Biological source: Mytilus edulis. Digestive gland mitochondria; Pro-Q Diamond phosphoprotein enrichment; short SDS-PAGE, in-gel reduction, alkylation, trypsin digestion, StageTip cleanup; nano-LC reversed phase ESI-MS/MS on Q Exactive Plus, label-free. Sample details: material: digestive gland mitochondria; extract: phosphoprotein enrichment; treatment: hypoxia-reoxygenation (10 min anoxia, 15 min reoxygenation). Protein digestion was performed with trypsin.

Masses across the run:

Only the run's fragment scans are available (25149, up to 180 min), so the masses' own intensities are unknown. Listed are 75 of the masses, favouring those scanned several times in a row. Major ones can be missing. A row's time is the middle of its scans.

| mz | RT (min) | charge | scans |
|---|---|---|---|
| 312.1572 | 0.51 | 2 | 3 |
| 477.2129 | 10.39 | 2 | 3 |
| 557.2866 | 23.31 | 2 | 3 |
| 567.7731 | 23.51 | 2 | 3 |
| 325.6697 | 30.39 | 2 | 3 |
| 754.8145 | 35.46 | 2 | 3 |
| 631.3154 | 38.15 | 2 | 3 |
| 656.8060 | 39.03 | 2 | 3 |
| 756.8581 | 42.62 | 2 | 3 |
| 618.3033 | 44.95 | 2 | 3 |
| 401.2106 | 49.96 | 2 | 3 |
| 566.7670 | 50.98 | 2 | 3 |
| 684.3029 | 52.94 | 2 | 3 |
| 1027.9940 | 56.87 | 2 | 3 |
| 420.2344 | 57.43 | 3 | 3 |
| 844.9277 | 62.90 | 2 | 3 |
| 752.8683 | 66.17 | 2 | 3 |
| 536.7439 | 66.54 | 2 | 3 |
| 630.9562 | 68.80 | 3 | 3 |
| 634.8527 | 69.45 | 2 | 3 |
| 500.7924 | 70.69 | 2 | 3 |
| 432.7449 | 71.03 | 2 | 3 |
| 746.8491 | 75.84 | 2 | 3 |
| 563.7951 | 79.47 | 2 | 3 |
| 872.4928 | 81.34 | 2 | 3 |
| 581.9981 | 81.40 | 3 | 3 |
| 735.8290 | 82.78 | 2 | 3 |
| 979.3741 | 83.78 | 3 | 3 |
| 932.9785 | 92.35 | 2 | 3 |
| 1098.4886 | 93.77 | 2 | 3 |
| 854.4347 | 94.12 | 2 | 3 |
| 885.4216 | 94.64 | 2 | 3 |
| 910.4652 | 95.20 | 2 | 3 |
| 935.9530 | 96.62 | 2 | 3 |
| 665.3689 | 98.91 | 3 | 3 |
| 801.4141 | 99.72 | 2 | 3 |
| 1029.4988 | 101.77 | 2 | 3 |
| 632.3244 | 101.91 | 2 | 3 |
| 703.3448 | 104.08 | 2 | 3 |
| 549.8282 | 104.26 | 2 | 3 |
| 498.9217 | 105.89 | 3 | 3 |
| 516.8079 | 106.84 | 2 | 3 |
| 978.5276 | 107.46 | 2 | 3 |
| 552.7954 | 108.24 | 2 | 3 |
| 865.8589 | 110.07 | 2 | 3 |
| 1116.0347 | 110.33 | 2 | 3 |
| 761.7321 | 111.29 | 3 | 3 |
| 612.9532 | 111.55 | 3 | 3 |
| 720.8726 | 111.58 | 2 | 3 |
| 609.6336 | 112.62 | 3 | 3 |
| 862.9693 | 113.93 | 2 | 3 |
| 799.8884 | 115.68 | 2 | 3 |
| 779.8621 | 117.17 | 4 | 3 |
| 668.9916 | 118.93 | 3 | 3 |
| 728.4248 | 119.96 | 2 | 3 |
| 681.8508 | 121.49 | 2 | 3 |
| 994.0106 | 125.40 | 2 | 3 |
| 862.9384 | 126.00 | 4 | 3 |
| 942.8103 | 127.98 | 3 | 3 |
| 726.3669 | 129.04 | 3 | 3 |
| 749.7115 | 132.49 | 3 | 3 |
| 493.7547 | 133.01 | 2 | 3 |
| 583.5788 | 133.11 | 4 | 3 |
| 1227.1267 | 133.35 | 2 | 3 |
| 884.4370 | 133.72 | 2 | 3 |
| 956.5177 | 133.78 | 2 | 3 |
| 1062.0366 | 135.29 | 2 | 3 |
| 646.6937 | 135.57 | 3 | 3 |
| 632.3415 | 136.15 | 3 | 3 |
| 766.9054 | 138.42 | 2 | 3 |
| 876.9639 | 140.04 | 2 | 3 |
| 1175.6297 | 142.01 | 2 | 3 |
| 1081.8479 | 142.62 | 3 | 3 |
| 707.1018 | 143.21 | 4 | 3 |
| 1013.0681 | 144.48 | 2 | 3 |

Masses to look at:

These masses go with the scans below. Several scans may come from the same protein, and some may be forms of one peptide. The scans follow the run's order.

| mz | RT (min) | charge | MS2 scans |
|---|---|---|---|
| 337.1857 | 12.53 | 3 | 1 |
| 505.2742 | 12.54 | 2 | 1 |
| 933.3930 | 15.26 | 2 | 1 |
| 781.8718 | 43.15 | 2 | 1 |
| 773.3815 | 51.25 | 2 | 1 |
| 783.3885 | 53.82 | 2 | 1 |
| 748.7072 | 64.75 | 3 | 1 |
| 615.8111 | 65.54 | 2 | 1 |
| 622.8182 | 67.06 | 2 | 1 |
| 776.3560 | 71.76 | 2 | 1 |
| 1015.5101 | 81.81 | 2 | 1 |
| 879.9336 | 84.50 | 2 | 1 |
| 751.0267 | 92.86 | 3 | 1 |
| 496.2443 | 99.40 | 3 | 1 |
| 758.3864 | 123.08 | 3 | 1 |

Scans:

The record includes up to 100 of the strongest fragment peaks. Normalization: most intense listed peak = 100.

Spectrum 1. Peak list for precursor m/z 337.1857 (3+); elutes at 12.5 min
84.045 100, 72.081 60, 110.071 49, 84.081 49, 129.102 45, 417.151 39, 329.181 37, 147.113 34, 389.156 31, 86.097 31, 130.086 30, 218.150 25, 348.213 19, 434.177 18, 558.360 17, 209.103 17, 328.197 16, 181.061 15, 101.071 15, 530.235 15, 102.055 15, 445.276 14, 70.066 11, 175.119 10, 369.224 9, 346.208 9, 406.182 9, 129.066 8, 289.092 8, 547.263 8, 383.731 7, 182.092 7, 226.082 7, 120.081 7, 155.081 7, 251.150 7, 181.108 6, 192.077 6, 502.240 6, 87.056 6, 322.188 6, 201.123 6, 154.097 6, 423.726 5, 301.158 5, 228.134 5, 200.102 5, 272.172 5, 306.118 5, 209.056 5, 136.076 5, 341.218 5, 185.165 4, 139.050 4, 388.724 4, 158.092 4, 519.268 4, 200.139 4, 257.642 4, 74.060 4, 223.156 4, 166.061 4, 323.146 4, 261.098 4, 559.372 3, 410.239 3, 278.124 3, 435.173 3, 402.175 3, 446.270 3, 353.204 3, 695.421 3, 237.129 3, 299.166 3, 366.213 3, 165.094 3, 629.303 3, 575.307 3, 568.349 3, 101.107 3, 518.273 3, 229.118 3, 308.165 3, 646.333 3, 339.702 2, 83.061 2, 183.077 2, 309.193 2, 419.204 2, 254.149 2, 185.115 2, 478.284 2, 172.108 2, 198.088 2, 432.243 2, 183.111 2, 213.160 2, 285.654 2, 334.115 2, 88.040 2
Annotation:
* 84.045 = immonium E-H2O
* 72.081 = immonium V
* 110.071 = immonium H
* 84.081 = immonium K-NH3
* 129.102 = y1-H2O
* 329.181 = y3-NH3
* 147.113 = y1
* 86.097 = immonium L/I
* 130.086 = y1-NH3
* 218.150 = y2
* 348.213 = y6(2+)
* 434.177 = b4-H2O
* 558.360 = y5
* 328.197 = y3-H2O
* 101.071 = immonium Q
* 102.055 = a1
* 445.276 = y4
* 346.208 = y3
* 547.263 = b5-H2O
* 383.731 = y7(2+)
* 226.082 = b2-H2O
* 87.056 = immonium N
* 322.188 = AHL internal
* 201.123 = y2-NH3
* 341.218 = LVQ internal
* 200.139 = y2-H2O
* 74.060 = y1(2+)
* 323.146 = NAH internal
* 695.421 = y6
* 165.094 = y3-NH3(2+)
* 101.107 = immonium K
* 646.333 = b6-H2O
* 339.702 = y6-NH3(2+)
* 432.243 = y8-NH3(2+)
Putative peptide: ENAHLVQAK
Estimated confidence: near certain

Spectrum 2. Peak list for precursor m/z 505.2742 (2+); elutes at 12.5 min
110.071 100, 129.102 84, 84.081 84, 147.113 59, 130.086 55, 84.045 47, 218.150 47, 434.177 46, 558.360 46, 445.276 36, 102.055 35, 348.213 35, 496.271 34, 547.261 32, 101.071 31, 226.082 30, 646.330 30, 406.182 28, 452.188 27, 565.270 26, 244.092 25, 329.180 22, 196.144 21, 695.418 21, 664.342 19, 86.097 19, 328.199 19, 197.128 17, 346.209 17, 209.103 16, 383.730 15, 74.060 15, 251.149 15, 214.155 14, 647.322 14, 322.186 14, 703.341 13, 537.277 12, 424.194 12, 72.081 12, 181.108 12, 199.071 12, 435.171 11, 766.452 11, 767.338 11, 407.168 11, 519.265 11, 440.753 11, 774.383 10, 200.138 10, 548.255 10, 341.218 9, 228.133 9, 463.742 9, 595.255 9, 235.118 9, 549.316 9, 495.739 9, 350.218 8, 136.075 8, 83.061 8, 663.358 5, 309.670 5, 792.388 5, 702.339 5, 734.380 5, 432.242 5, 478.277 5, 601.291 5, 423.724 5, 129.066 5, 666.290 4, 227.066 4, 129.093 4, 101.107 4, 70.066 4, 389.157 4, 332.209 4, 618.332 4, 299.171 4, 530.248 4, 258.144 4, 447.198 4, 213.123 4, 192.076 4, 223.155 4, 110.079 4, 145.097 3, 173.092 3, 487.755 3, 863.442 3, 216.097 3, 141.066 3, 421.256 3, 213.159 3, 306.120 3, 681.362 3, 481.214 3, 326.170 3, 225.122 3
The same neutral mass as scan 1, in a different charge state and at about the same time. Recurring here: that scan's y1, y2, y3, y4, y5, y6, y6(2+) and y7(2+).
Annotation:
* 110.071 = immonium H
* 129.102 = y1-H2O
* 84.081 = immonium K-NH3
* 147.113 = y1
* 130.086 = y1-NH3
* 84.045 = immonium E-H2O
* 218.150 = y2
* 434.177 = b4-H2O
* 558.360 = y5
* 445.276 = y4
* 102.055 = a1
* 348.213 = y6(2+)
* 496.271 = parent-H2O(2+)
* 547.261 = b5-H2O
* 101.071 = immonium Q
* 226.082 = b2-H2O
* 646.330 = b6-H2O
* 452.188 = b4
* 565.270 = b5
* 244.092 = b2
* 329.180 = y3-NH3
* 695.418 = y6
* 664.342 = b6
* 86.097 = immonium L/I
* 328.199 = y3-H2O
* 346.209 = y3
* 209.103 = AH internal
* 383.730 = y7(2+)
* 251.149 = HL internal
* 322.186 = AHL internal
* 537.277 = a5
* 424.194 = a4
* 72.081 = immonium V
* 181.108 = AH-CO internal
* 766.452 = y7
* 440.753 = y8(2+)
* 774.383 = b7-H2O
* 200.138 = y2-H2O
* 341.218 = LVQ internal
* 228.133 = VQ internal
* 350.218 = HLV internal
* 432.242 = y8-NH3(2+)
* 478.277 = HLVQ internal
* 227.066 = b2-NH3
* 101.107 = immonium K
* 299.171 = VQA internal
* 223.155 = HL-CO internal
* 863.442 = b8
* 216.097 = a2
* 421.256 = AHLV internal
* 213.159 = LV internal
Putative peptide: ENAHLVQAK
Estimated confidence: near certain

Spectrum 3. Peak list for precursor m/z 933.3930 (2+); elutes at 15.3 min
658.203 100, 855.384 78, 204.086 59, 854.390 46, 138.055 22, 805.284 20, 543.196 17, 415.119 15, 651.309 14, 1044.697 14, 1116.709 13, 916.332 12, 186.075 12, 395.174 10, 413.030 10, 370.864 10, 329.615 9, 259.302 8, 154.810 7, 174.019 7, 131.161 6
Annotation:
* 651.309 = y5
Putative peptide: QSM(+15.99)GYRC(+57.02)C(+57.02)RNEFNK
Estimated confidence: toss-up

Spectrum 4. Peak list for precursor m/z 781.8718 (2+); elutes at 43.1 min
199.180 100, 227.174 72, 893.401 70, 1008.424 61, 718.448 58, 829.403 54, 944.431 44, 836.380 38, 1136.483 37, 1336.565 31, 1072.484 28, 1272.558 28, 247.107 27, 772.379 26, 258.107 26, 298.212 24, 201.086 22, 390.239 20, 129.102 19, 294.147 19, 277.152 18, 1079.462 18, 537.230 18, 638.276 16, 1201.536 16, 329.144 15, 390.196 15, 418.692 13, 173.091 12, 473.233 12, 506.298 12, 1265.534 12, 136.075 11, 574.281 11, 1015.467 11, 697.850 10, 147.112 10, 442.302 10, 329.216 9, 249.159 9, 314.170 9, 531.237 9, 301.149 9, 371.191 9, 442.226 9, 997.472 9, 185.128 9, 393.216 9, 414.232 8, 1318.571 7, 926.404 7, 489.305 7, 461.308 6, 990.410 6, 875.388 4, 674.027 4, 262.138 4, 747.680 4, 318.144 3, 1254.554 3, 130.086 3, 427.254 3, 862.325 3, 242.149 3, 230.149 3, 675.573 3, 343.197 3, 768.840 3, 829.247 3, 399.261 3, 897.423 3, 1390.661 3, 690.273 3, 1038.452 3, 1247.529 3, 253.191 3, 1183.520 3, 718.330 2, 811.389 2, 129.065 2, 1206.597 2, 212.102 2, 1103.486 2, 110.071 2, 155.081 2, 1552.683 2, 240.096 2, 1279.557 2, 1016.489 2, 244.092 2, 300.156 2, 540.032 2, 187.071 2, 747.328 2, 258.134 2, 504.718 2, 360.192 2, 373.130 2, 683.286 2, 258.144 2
Annotation:
* 199.180 = a2
* 227.174 = b2
* 893.401 = y9
* 1008.424 = y10
* 829.403 = y9-CH4SO
* 944.431 = y10-CH4SO
* 836.380 = y8
* 1136.483 = y12
* 1336.565 = y14
* 1072.484 = y12-CH4SO
* 1272.558 = y14-CH4SO
* 772.379 = y8-CH4SO
* 258.107 = AEG internal
* 298.212 = b3
* 201.086 = AE internal
* 129.102 = y1-H2O
* 1079.462 = y11
* 537.230 = y5
* 638.276 = y6
* 329.144 = AEGA internal
* 390.196 = y4
* 418.692 = y8(2+)
* 173.091 = AE-CO internal
* 473.233 = y5-CH4SO
* 1265.534 = y13
* 574.281 = y6-CH4SO
* 1015.467 = y11-CH4SO
* 147.112 = y1
* 314.170 = IAE internal
* 371.191 = IAEG internal
* 185.128 = IA internal
* 990.410 = y10-H2O
* 875.388 = y9-H2O
* 262.138 = y2
* 130.086 = y1-NH3
* 427.254 = b4
* 399.261 = a4
* 129.065 = GA internal
* 155.081 = GP internal
* 240.096 = AEG-H2O internal
* 244.092 = GAN(+0.98) internal
* 300.156 = PTT internal
* 187.071 = EG internal
* 504.718 = y10(2+)
Putative peptide: IIAEGAN(+0.98)GPTTM(+15.99)GADK
Estimated confidence: near certain

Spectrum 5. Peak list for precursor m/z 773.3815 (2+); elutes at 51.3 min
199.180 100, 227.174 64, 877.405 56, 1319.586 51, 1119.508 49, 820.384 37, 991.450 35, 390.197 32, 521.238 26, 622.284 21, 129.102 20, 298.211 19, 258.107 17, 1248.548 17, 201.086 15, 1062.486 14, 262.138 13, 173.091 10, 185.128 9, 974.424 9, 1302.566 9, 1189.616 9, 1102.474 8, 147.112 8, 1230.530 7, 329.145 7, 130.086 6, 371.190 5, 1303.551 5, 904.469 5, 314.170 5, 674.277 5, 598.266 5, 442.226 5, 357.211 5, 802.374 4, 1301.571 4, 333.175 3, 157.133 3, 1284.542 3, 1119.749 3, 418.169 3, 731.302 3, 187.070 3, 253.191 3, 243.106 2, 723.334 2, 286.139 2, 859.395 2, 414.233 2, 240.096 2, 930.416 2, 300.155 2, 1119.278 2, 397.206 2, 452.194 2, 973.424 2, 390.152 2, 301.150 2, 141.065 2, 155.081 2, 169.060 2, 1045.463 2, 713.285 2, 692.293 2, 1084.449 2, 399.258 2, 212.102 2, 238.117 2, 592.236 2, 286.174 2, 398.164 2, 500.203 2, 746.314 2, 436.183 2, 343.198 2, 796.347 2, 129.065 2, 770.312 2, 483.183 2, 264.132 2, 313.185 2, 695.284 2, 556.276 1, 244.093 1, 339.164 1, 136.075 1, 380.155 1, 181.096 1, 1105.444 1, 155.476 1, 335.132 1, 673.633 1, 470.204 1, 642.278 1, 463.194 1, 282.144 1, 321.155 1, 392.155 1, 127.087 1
Compared with scan 4, the neutral mass is about 16.98 Da lighter. Recurring here: scan 4's b2, b3, y1, y2 and y4. Shifted by that mass: that scan's y10 to 991.450, y11 to 1062.486, y12 to 1119.508, y13 to 1248.548, y14 to 1319.586.
Annotation:
* 199.180 = a2
* 227.174 = b2
* 877.405 = y9
* 1319.586 = y14
* 1119.508 = y12
* 820.384 = y8
* 991.450 = y10
* 390.197 = y4
* 521.238 = y5
* 622.284 = y6
* 129.102 = y1-H2O
* 298.211 = b3
* 258.107 = AEG internal
* 1248.548 = y13
* 201.086 = AE internal
* 1062.486 = y11
* 262.138 = y2
* 173.091 = AE-CO internal
* 185.128 = IA internal
* 974.424 = y10-NH3
* 1302.566 = y14-NH3
* 1102.474 = y12-NH3
* 147.112 = y1
* 1230.530 = y13-H2O
* 329.145 = AEGA internal
* 130.086 = y1-NH3
* 371.190 = IAEG internal
* 314.170 = IAE internal
* 802.374 = y8-H2O
* 1301.571 = y14-H2O
* 333.175 = y3
* 157.133 = IA-CO internal
* 187.070 = EG internal
* 243.106 = GAN internal
* 723.334 = y7
* 859.395 = y9-H2O
* 240.096 = AEG-H2O internal
* 300.155 = PTT internal
* 155.081 = GP internal
* 169.060 = EG-H2O internal
* 1045.463 = y11-NH3
* 129.065 = GA internal
* 244.093 = GAD internal
* 282.144 = PTT-H2O internal
* 127.087 = GP-CO internal
Putative peptide: IIAEGANGPTTMGADK
Estimated confidence: near certain

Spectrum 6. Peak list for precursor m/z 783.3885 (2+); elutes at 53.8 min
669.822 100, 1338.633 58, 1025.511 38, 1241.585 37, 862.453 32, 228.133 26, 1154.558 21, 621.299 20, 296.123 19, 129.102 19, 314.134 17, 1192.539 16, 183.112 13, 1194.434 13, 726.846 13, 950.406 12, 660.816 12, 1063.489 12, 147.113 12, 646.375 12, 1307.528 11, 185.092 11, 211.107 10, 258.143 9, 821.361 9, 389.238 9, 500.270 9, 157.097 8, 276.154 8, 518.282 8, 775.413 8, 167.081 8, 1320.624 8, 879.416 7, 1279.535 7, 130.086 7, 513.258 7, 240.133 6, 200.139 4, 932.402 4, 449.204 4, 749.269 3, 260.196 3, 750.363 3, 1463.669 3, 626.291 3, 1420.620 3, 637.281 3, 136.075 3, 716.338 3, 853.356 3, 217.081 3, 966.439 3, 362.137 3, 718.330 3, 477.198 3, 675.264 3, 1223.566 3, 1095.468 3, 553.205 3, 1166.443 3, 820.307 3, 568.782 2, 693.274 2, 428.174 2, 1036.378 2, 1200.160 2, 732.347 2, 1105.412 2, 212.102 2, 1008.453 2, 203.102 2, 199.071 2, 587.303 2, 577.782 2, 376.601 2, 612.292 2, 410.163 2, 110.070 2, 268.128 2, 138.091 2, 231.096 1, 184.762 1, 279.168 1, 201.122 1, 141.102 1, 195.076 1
Annotation:
* 669.822 = y11(2+)
* 1338.633 = y11
* 1025.511 = y8
* 1241.585 = y10
* 862.453 = y7
* 228.133 = b2
* 1154.558 = y9
* 621.299 = y10(2+)
* 296.123 = PSE-H2O internal
* 129.102 = y1-H2O
* 314.134 = PSE internal
* 726.846 = y12(2+)
* 660.816 = y11-H2O(2+)
* 147.113 = y1
* 646.375 = y5
* 185.092 = PS internal
* 211.107 = b2-NH3
* 258.143 = y2-H2O
* 389.238 = y3
* 500.270 = y4-H2O
* 157.097 = PS-CO internal
* 276.154 = y2
* 518.282 = y4
* 775.413 = y6
* 167.081 = PS-H2O internal
* 1320.624 = y11-H2O
* 130.086 = y1-NH3
* 513.258 = y8(2+)
* 200.139 = a2
* 136.075 = immonium Y
* 217.081 = SE internal
* 718.330 = y12-NH3(2+)
* 477.198 = PSEY internal
* 1223.566 = y10-H2O
* 568.782 = y9-H2O(2+)
* 693.274 = PSEYSE internal
* 428.174 = NPSE internal
* 212.102 = NP internal
* 199.071 = SE-H2O internal
* 577.782 = y9(2+)
* 612.292 = y10-H2O(2+)
Putative peptide: INPSEYSEKELEK
Estimated confidence: near certain

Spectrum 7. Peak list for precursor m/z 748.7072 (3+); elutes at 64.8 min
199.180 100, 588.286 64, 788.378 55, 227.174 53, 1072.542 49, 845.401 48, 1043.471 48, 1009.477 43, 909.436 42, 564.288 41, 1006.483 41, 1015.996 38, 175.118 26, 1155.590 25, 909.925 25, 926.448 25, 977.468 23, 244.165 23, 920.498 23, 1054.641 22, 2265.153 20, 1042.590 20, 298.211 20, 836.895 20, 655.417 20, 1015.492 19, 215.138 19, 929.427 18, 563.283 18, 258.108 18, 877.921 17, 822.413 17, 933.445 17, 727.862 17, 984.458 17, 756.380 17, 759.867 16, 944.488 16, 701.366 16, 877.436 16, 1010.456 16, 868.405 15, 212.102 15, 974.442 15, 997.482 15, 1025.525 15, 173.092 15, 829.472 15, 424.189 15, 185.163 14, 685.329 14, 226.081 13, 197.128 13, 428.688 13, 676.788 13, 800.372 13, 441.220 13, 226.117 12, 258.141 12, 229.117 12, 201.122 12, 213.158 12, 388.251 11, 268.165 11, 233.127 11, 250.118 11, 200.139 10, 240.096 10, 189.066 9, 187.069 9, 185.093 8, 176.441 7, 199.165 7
Against scan 4, this peptide measures about 681.37 Da heavier. Shared peaks include that scan's b2 and b3. Shifted by that mass, divided by the ion's charge: scan 4's y10(2+) to 845.401 (y15(2+) here).
Annotation:
* 199.180 = a2
* 588.286 = y4
* 788.378 = y14(2+)
* 227.174 = b2
* 1072.542 = y9
* 845.401 = y15(2+)
* 1009.477 = y19(2+)
* 909.436 = y17(2+)
* 175.118 = y1
* 1155.590 = y10-CH4SO
* 977.468 = y19-CH4SO(2+)
* 298.211 = b3
* 836.895 = y15-NH3(2+)
* 258.108 = AEG internal
* 756.380 = y14-CH4SO(2+)
* 759.867 = y13(2+)
* 944.488 = y7
* 701.366 = y5
* 877.436 = y17-CH4SO(2+)
* 1025.525 = b11
* 829.472 = y6
* 424.189 = y3-NH3
* 441.220 = y3
* 240.096 = AEG-H2O internal
Putative peptide: IIAEGANGPTTM(+15.99)GADKIFHER
Estimated confidence: near certain

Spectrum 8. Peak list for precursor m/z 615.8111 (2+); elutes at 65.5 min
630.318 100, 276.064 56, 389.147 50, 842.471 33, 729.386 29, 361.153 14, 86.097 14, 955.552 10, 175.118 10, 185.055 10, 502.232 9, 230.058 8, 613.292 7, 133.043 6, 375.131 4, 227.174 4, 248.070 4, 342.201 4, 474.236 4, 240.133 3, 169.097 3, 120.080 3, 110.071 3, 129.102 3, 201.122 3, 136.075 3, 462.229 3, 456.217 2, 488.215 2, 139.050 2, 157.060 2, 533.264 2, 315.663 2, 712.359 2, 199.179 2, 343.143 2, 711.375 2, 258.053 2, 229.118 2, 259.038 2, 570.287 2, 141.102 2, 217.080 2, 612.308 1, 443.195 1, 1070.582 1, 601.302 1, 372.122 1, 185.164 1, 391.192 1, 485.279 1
Annotation:
* 630.318 = y6
* 276.064 = b2
* 389.147 = b3
* 842.471 = y8
* 729.386 = y7
* 361.153 = a3
* 86.097 = immonium L/I
* 955.552 = y9
* 175.118 = y1
* 502.232 = b4
* 613.292 = y6-NH3
* 133.043 = a1
* 227.174 = IL internal
* 248.070 = a2
* 342.201 = DIL internal
* 474.236 = a4
* 240.133 = PAA internal
* 169.097 = PA internal
* 201.122 = DI-CO internal
* 462.229 = y4
* 533.264 = y5
* 315.663 = y6(2+)
* 712.359 = y7-NH3
* 199.179 = IL-CO internal
* 711.375 = y7-H2O
* 258.053 = b2-H2O
* 229.118 = DI internal
* 141.102 = PA-CO internal
* 217.080 = SE internal
* 612.308 = y6-H2O
* 1070.582 = y10
* 601.302 = b5
* 391.192 = y3
Putative peptide: C(+57.02)DILVPAASER
Estimated confidence: near certain

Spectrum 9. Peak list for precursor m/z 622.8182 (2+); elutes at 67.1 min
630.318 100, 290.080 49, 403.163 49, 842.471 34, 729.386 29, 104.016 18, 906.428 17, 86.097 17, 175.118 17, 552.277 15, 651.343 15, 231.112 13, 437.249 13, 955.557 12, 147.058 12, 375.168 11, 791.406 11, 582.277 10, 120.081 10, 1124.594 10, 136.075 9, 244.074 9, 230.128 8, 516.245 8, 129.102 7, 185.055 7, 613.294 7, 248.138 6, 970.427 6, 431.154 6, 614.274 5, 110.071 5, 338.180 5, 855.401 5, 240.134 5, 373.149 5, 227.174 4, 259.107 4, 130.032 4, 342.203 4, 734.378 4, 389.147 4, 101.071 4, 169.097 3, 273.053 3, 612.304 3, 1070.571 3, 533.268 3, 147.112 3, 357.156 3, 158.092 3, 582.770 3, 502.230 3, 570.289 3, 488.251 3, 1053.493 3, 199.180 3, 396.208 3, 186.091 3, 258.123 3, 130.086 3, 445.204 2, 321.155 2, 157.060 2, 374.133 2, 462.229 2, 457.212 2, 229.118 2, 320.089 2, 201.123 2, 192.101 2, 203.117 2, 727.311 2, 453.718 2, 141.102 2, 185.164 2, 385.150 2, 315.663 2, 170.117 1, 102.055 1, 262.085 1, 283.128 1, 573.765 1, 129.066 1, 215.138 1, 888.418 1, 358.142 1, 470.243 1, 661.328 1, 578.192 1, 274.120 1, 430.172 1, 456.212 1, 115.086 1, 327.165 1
Against scan 8, this peptide measures about 14.01 Da heavier. Recurring here: that scan's y4, y5, y6, y6(2+), y7, y8, y9 and y10. Moved by the same mass: that scan's b2 to 290.080, b3 to 403.163, b4 to 516.245.
Annotation:
* 630.318 = y6
* 290.080 = b2
* 403.163 = b3
* 842.471 = y8
* 729.386 = y7
* 86.097 = immonium L/I
* 175.118 = y1
* 955.557 = y9
* 147.058 = a1
* 375.168 = a3
* 516.245 = b4
* 613.294 = y6-NH3
* 240.134 = PAA internal
* 227.174 = IL internal
* 342.203 = DIL internal
* 169.097 = PA internal
* 612.304 = y6-H2O
* 1070.571 = y10
* 533.268 = y5
* 158.092 = y1-NH3
* 488.251 = a4
* 199.180 = IL-CO internal
* 445.204 = y4-NH3
* 462.229 = y4
* 229.118 = DI internal
* 201.123 = DI-CO internal
* 141.102 = PA-CO internal
* 385.150 = b3-H2O
* 315.663 = y6(2+)
* 102.055 = immonium E
* 262.085 = a2
* 327.165 = PAAS internal
Putative peptide: C(+71.04)DILVPAASER
Estimated confidence: very likely

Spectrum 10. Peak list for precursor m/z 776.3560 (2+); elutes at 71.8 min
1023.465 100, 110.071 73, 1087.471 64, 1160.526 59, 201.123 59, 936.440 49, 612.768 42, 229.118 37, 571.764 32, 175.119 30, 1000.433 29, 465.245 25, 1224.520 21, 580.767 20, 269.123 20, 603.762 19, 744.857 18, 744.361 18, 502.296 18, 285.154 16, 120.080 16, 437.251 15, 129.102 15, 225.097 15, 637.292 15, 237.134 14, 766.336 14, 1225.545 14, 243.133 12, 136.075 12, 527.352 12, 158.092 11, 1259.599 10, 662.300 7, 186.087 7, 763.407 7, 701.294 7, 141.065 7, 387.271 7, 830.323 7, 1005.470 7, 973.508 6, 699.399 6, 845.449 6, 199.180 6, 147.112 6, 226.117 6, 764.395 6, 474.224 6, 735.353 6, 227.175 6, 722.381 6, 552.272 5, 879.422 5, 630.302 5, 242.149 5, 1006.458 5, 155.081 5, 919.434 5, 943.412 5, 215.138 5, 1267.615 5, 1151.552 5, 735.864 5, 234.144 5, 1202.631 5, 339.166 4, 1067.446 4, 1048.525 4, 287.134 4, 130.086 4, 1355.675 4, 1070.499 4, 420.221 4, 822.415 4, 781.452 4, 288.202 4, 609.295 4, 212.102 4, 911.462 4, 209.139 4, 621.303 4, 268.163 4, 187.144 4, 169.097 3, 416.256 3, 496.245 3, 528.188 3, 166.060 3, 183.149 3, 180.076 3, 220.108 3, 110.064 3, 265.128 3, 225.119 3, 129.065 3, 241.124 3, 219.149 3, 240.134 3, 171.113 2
Annotation:
* 1023.465 = y9-CH4SO
* 110.071 = immonium H
* 1087.471 = y9
* 1160.526 = y10-CH4SO
* 201.123 = a2
* 936.440 = y8-CH4SO
* 612.768 = y10(2+)
* 229.118 = b2
* 175.119 = y1
* 1000.433 = y8
* 465.245 = b4
* 1224.520 = y10
* 580.767 = y10-CH4SO(2+)
* 603.762 = y10-H2O(2+)
* 744.857 = parent-CH4SO(2+) M+1
* 744.361 = parent-CH4SO(2+)
* 437.251 = a4
* 637.292 = y5-CH4SO
* 766.336 = y6-CH4SO
* 136.075 = immonium Y
* 158.092 = y1-NH3
* 1259.599 = y11-CH4SO
* 662.300 = y11(2+)
* 701.294 = y5
* 830.323 = y6
* 722.381 = b7
* 552.272 = b5
* 879.422 = y7-CH4SO
* 630.302 = y11-CH4SO(2+)
* 943.412 = y7
* 287.134 = y2-NH3
* 609.295 = b6
Putative peptide: DIVHSGLEYSM(+15.99)ER
Estimated confidence: near certain

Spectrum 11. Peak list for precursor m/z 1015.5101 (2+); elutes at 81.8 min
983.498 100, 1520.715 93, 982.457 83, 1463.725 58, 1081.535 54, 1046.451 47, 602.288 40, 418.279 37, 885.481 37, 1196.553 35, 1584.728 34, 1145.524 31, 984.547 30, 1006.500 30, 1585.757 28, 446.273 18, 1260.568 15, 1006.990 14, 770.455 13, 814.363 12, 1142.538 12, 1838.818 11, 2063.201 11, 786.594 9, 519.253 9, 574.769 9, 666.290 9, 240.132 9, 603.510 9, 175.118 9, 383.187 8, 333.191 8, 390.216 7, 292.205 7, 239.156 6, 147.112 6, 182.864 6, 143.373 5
Annotation:
* 983.498 = parent-CH4SO(2+)
* 982.457 = y10-CH4SO
* 1046.451 = y10
* 602.288 = y6-CH4SO
* 418.279 = a4
* 885.481 = b9
* 1196.553 = y12-CH4SO
* 1584.728 = y16
* 1145.524 = y11
* 984.547 = b10
* 1006.500 = parent-H2O(2+)
* 446.273 = b4
* 1260.568 = y12
* 1006.990 = parent-NH3(2+)
* 770.455 = b8
* 814.363 = y8-CH4SO
* 519.253 = y5
* 666.290 = y6
* 175.118 = y1
* 333.191 = b3
Putative peptide: KGFIGPGIDVPAPDM(+15.99)GTGER
Estimated confidence: very likely

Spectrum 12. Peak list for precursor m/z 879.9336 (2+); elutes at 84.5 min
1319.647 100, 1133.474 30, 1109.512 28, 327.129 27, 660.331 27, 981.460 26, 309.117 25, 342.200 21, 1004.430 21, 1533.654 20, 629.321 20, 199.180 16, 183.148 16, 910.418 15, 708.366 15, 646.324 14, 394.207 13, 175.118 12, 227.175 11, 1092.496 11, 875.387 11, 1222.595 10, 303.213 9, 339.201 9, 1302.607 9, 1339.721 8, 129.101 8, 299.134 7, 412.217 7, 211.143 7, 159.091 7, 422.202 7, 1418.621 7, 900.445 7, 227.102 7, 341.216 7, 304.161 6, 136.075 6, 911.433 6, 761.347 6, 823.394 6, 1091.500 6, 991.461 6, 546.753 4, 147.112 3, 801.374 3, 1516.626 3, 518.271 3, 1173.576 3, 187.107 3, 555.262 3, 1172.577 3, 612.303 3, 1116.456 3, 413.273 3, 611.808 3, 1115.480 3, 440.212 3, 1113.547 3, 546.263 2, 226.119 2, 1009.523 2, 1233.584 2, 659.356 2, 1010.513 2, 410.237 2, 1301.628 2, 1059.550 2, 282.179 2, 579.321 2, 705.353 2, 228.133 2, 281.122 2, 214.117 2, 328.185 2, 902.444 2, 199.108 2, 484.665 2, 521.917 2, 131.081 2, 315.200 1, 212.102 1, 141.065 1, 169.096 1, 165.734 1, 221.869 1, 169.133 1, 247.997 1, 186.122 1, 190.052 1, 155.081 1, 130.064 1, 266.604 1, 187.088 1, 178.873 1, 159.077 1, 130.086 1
Annotation:
* 1319.647 = y11
* 1109.512 = y9
* 327.129 = b4
* 660.331 = y11(2+)
* 981.460 = y8
* 309.117 = b4-H2O
* 183.148 = IP-CO internal
* 910.418 = y7
* 708.366 = y5
* 175.118 = y1
* 1092.496 = y9-NH3
* 1222.595 = y10
* 303.213 = y2
* 339.201 = PIQ internal
* 299.134 = a4
* 412.217 = a5
* 211.143 = IP internal
* 422.202 = b5-H2O
* 823.394 = y6
* 1091.500 = y9-H2O
* 546.753 = y9-NH3(2+)
* 555.262 = y9(2+)
* 611.808 = y10(2+)
* 440.212 = b5
* 546.263 = y9-H2O(2+)
* 410.237 = PIQA internal
* 579.321 = y4
* 131.081 = GT-CO internal
* 141.065 = a2
* 159.077 = GT internal
Putative peptide: (-17.03)-QGGTIPIQASDEFEKR
Estimated confidence: near certain
Another precursor seems to contribute: IIDVWEENDQQQSR, charge 2, m/z 880.41; its peaks: b2 227.175, b3 342.200, y5 646.324, y6 761.347, y7 875.387, y8 1004.430, y9 1133.474, y11 1418.621, y12 1533.654

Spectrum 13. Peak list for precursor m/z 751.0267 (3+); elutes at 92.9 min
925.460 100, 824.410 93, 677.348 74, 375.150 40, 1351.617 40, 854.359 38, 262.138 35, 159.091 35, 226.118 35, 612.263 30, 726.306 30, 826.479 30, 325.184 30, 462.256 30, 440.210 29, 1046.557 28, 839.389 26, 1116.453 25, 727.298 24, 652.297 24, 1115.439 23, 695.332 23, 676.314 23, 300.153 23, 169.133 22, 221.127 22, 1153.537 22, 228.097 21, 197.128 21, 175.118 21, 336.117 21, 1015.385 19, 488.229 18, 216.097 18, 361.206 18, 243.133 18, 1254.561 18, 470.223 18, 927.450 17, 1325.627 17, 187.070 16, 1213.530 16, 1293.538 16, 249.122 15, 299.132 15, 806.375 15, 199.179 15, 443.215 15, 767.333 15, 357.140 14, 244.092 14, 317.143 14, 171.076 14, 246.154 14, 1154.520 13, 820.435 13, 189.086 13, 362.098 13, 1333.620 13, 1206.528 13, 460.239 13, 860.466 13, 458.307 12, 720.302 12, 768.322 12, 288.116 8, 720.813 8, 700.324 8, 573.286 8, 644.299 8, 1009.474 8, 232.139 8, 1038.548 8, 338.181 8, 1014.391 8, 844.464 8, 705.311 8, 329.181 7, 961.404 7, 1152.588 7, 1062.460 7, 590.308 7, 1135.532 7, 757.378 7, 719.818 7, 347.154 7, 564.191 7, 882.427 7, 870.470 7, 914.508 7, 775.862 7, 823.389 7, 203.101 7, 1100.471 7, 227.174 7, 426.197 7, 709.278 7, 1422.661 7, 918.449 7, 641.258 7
Annotation:
* 925.460 = y8
* 824.410 = y7
* 677.348 = y6
* 375.150 = b4
* 262.138 = y2
* 612.263 = PVQDGD internal
* 325.184 = PVQ internal
* 462.256 = y4
* 440.210 = PVQD internal
* 300.153 = GEL internal
* 228.097 = b3-H2O
* 488.229 = b5
* 361.206 = y3
* 470.223 = b5-H2O
* 927.450 = b9
* 1213.530 = b12
* 299.132 = SQT-H2O internal
* 357.140 = b4-H2O
* 317.143 = SQT internal
* 171.076 = b2-H2O
* 189.086 = b2
* 460.239 = a5
* 288.116 = TGE internal
* 573.286 = y5-NH3
* 1038.548 = y9
* 329.181 = NLT internal
* 1152.588 = y10
* 590.308 = y5
* 347.154 = a4
* 882.427 = y16(2+)
* 775.862 = y14-NH3(2+)
Putative peptide: STGELPVQDGDNLTFSQTVDK
Estimated confidence: near certain

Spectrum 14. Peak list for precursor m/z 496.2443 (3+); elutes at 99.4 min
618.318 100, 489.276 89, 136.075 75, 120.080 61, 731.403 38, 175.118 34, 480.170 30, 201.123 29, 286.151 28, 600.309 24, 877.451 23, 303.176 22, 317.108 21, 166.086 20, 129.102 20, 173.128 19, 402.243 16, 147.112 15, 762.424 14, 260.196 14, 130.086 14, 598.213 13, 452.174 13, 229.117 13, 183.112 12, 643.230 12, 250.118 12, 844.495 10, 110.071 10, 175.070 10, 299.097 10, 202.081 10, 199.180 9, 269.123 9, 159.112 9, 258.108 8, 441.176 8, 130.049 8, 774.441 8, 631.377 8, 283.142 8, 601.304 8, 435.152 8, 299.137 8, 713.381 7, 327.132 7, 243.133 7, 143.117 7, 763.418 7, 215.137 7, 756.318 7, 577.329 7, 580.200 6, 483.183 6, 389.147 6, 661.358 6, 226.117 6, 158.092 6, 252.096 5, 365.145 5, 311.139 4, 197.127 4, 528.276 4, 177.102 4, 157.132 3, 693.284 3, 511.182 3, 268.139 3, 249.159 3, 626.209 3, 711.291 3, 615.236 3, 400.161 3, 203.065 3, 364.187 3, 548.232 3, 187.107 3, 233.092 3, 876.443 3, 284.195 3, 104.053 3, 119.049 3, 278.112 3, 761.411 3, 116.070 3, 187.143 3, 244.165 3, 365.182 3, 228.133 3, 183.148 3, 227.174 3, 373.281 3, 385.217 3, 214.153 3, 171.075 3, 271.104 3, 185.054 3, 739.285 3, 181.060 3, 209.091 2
Annotation:
* 618.318 = y5
* 489.276 = y4
* 136.075 = immonium Y
* 731.403 = y6
* 175.118 = y1
* 480.170 = b4
* 286.151 = y2-NH3
* 600.309 = y5-H2O
* 303.176 = y2
* 317.108 = b3
* 402.243 = y3
* 452.174 = a4
* 643.230 = b5
* 250.118 = NY-CO internal
* 175.070 = a2
* 299.097 = b3-H2O
* 202.081 = SN internal
* 199.180 = LL-CO internal
* 159.112 = SV-CO internal
* 441.176 = NYY internal
* 299.137 = YY-CO internal
* 327.132 = YY internal
* 243.133 = LE internal
* 215.137 = LE-CO internal
* 756.318 = b6
* 158.092 = y1-NH3
* 365.145 = SNY internal
* 626.209 = b5-NH3
* 615.236 = a5
* 203.065 = b2
* 187.107 = SV internal
* 278.112 = NY internal
* 228.133 = VQ internal
* 227.174 = LL internal
* 385.217 = y3-NH3
* 185.054 = b2-H2O
* 739.285 = b6-NH3
Putative peptide: DSNYYLLESVQR
Estimated confidence: near certain

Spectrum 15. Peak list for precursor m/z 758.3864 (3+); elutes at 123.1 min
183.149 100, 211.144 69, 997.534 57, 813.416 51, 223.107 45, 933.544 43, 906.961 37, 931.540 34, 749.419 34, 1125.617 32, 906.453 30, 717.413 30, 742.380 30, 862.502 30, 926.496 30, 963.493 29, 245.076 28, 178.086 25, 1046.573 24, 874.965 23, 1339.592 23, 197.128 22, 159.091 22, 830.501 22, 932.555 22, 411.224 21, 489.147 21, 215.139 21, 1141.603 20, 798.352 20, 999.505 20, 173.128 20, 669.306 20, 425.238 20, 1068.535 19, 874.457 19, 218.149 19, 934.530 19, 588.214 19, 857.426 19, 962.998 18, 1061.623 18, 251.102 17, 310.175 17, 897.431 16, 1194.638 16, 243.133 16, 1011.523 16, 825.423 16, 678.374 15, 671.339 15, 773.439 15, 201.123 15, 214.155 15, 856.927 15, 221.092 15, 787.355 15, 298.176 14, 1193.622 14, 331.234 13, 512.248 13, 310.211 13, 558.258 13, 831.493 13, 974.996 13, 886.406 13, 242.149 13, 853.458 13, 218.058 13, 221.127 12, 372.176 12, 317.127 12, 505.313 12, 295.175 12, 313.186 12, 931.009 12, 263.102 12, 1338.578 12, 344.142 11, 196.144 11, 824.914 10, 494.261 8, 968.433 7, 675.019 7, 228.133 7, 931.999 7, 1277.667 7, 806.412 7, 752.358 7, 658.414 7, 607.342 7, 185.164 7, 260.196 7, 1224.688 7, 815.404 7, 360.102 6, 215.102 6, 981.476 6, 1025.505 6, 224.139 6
Annotation:
* 997.534 = y9
* 813.416 = y7
* 223.107 = a2
* 906.961 = y16(2+) M+1
* 749.419 = y7-CH4SO
* 1125.617 = y10
* 906.453 = y16(2+)
* 742.380 = y6
* 862.502 = y8-CH4SO
* 926.496 = y8
* 963.493 = y17(2+) M+1
* 874.965 = y16-CH4SO(2+) M+1
* 411.224 = y3
* 489.147 = DEDE internal
* 669.306 = PLVDED internal
* 425.238 = PLVD internal
* 874.457 = y16-CH4SO(2+)
* 857.426 = y15(2+) M+1
* 962.998 = y17(2+)
* 251.102 = b2
* 310.175 = y2
* 1011.523 = y18(2+)
* 671.339 = y5
* 856.927 = y15(2+)
* 298.176 = SPL internal
* 310.211 = PLV internal
* 558.258 = y4
* 344.142 = VDE internal
* 494.261 = y4-CH4SO
* 607.342 = y5-CH4SO
* 1224.688 = y11
* 360.102 = DED internal
Putative peptide: YSPLVDEDEVKALAALM(+15.99)TYK as its M+1 isotope
Estimated confidence: near certain

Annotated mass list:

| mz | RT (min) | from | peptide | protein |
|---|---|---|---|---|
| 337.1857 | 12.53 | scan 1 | ENAHLVQAK | glutamate dehydrogenase [NAD(P)(+)] (A0A8S3SAR2) |
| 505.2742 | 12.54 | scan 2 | ENAHLVQAK | glutamate dehydrogenase [NAD(P)(+)] (A0A8S3SAR2) |
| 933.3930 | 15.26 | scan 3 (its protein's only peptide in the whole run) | QSM(+15.99)GYRC(+57.02)C(+57.02)RNEFNK (uncertain) | DEGS (A0A8S3ST45), if the peptide is right (rests on one peptide) |
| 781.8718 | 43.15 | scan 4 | IIAEGAN(+0.98)GPTTM(+15.99)GADK | glutamate dehydrogenase [NAD(P)(+)] (A0A8S3SAR2) |
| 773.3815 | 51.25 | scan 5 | IIAEGANGPTTMGADK | glutamate dehydrogenase [NAD(P)(+)] (A0A8S3SAR2) |
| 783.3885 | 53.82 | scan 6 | INPSEYSEKELEK | glutamate dehydrogenase [NAD(P)(+)] (A0A8S3SAR2) |
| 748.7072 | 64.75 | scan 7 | IIAEGANGPTTM(+15.99)GADKIFHER | glutamate dehydrogenase [NAD(P)(+)] (A0A8S3SAR2) |
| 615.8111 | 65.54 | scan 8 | C(+57.02)DILVPAASER | glutamate dehydrogenase [NAD(P)(+)] (A0A8S3SAR2) |
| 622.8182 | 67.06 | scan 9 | C(+71.04)DILVPAASER | glutamate dehydrogenase [NAD(P)(+)] (A0A8S3SAR2) |
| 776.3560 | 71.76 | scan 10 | DIVHSGLEYSM(+15.99)ER | glutamate dehydrogenase [NAD(P)(+)] (A0A8S3SAR2) |
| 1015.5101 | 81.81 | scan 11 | KGFIGPGIDVPAPDM(+15.99)GTGER | glutamate dehydrogenase [NAD(P)(+)] (A0A8S3SAR2) |
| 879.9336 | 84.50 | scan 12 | (-17.03)-QGGTIPIQASDEFEKR | glutamate dehydrogenase [NAD(P)(+)] (A0A8S3SAR2) |
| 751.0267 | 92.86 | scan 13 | STGELPVQDGDNLTFSQTVDK | glutamate dehydrogenase [NAD(P)(+)] (A0A8S3SAR2) |
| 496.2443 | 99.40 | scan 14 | DSNYYLLESVQR | glutamate dehydrogenase [NAD(P)(+)] (A0A8S3SAR2) |
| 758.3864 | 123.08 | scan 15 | YSPLVDEDEVKALAALM(+15.99)TYK as its M+1 isotope | glutamate dehydrogenase [NAD(P)(+)] (A0A8S3SAR2) |

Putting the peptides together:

- Scans 1, 2, 4, 5, 6, 7, 8, 9, 10, 11, 12, 13, 14 and 15: 11 peptides of glutamate dehydrogenase [NAD(P)(+)] (MEDL_31120, A0A8S3SAR2). These scans cover residues 28-48, 128-147, 164-176, 188-207, 374-384, 389-418, 459-470, 479-494 and 502-514 of its 556 residues.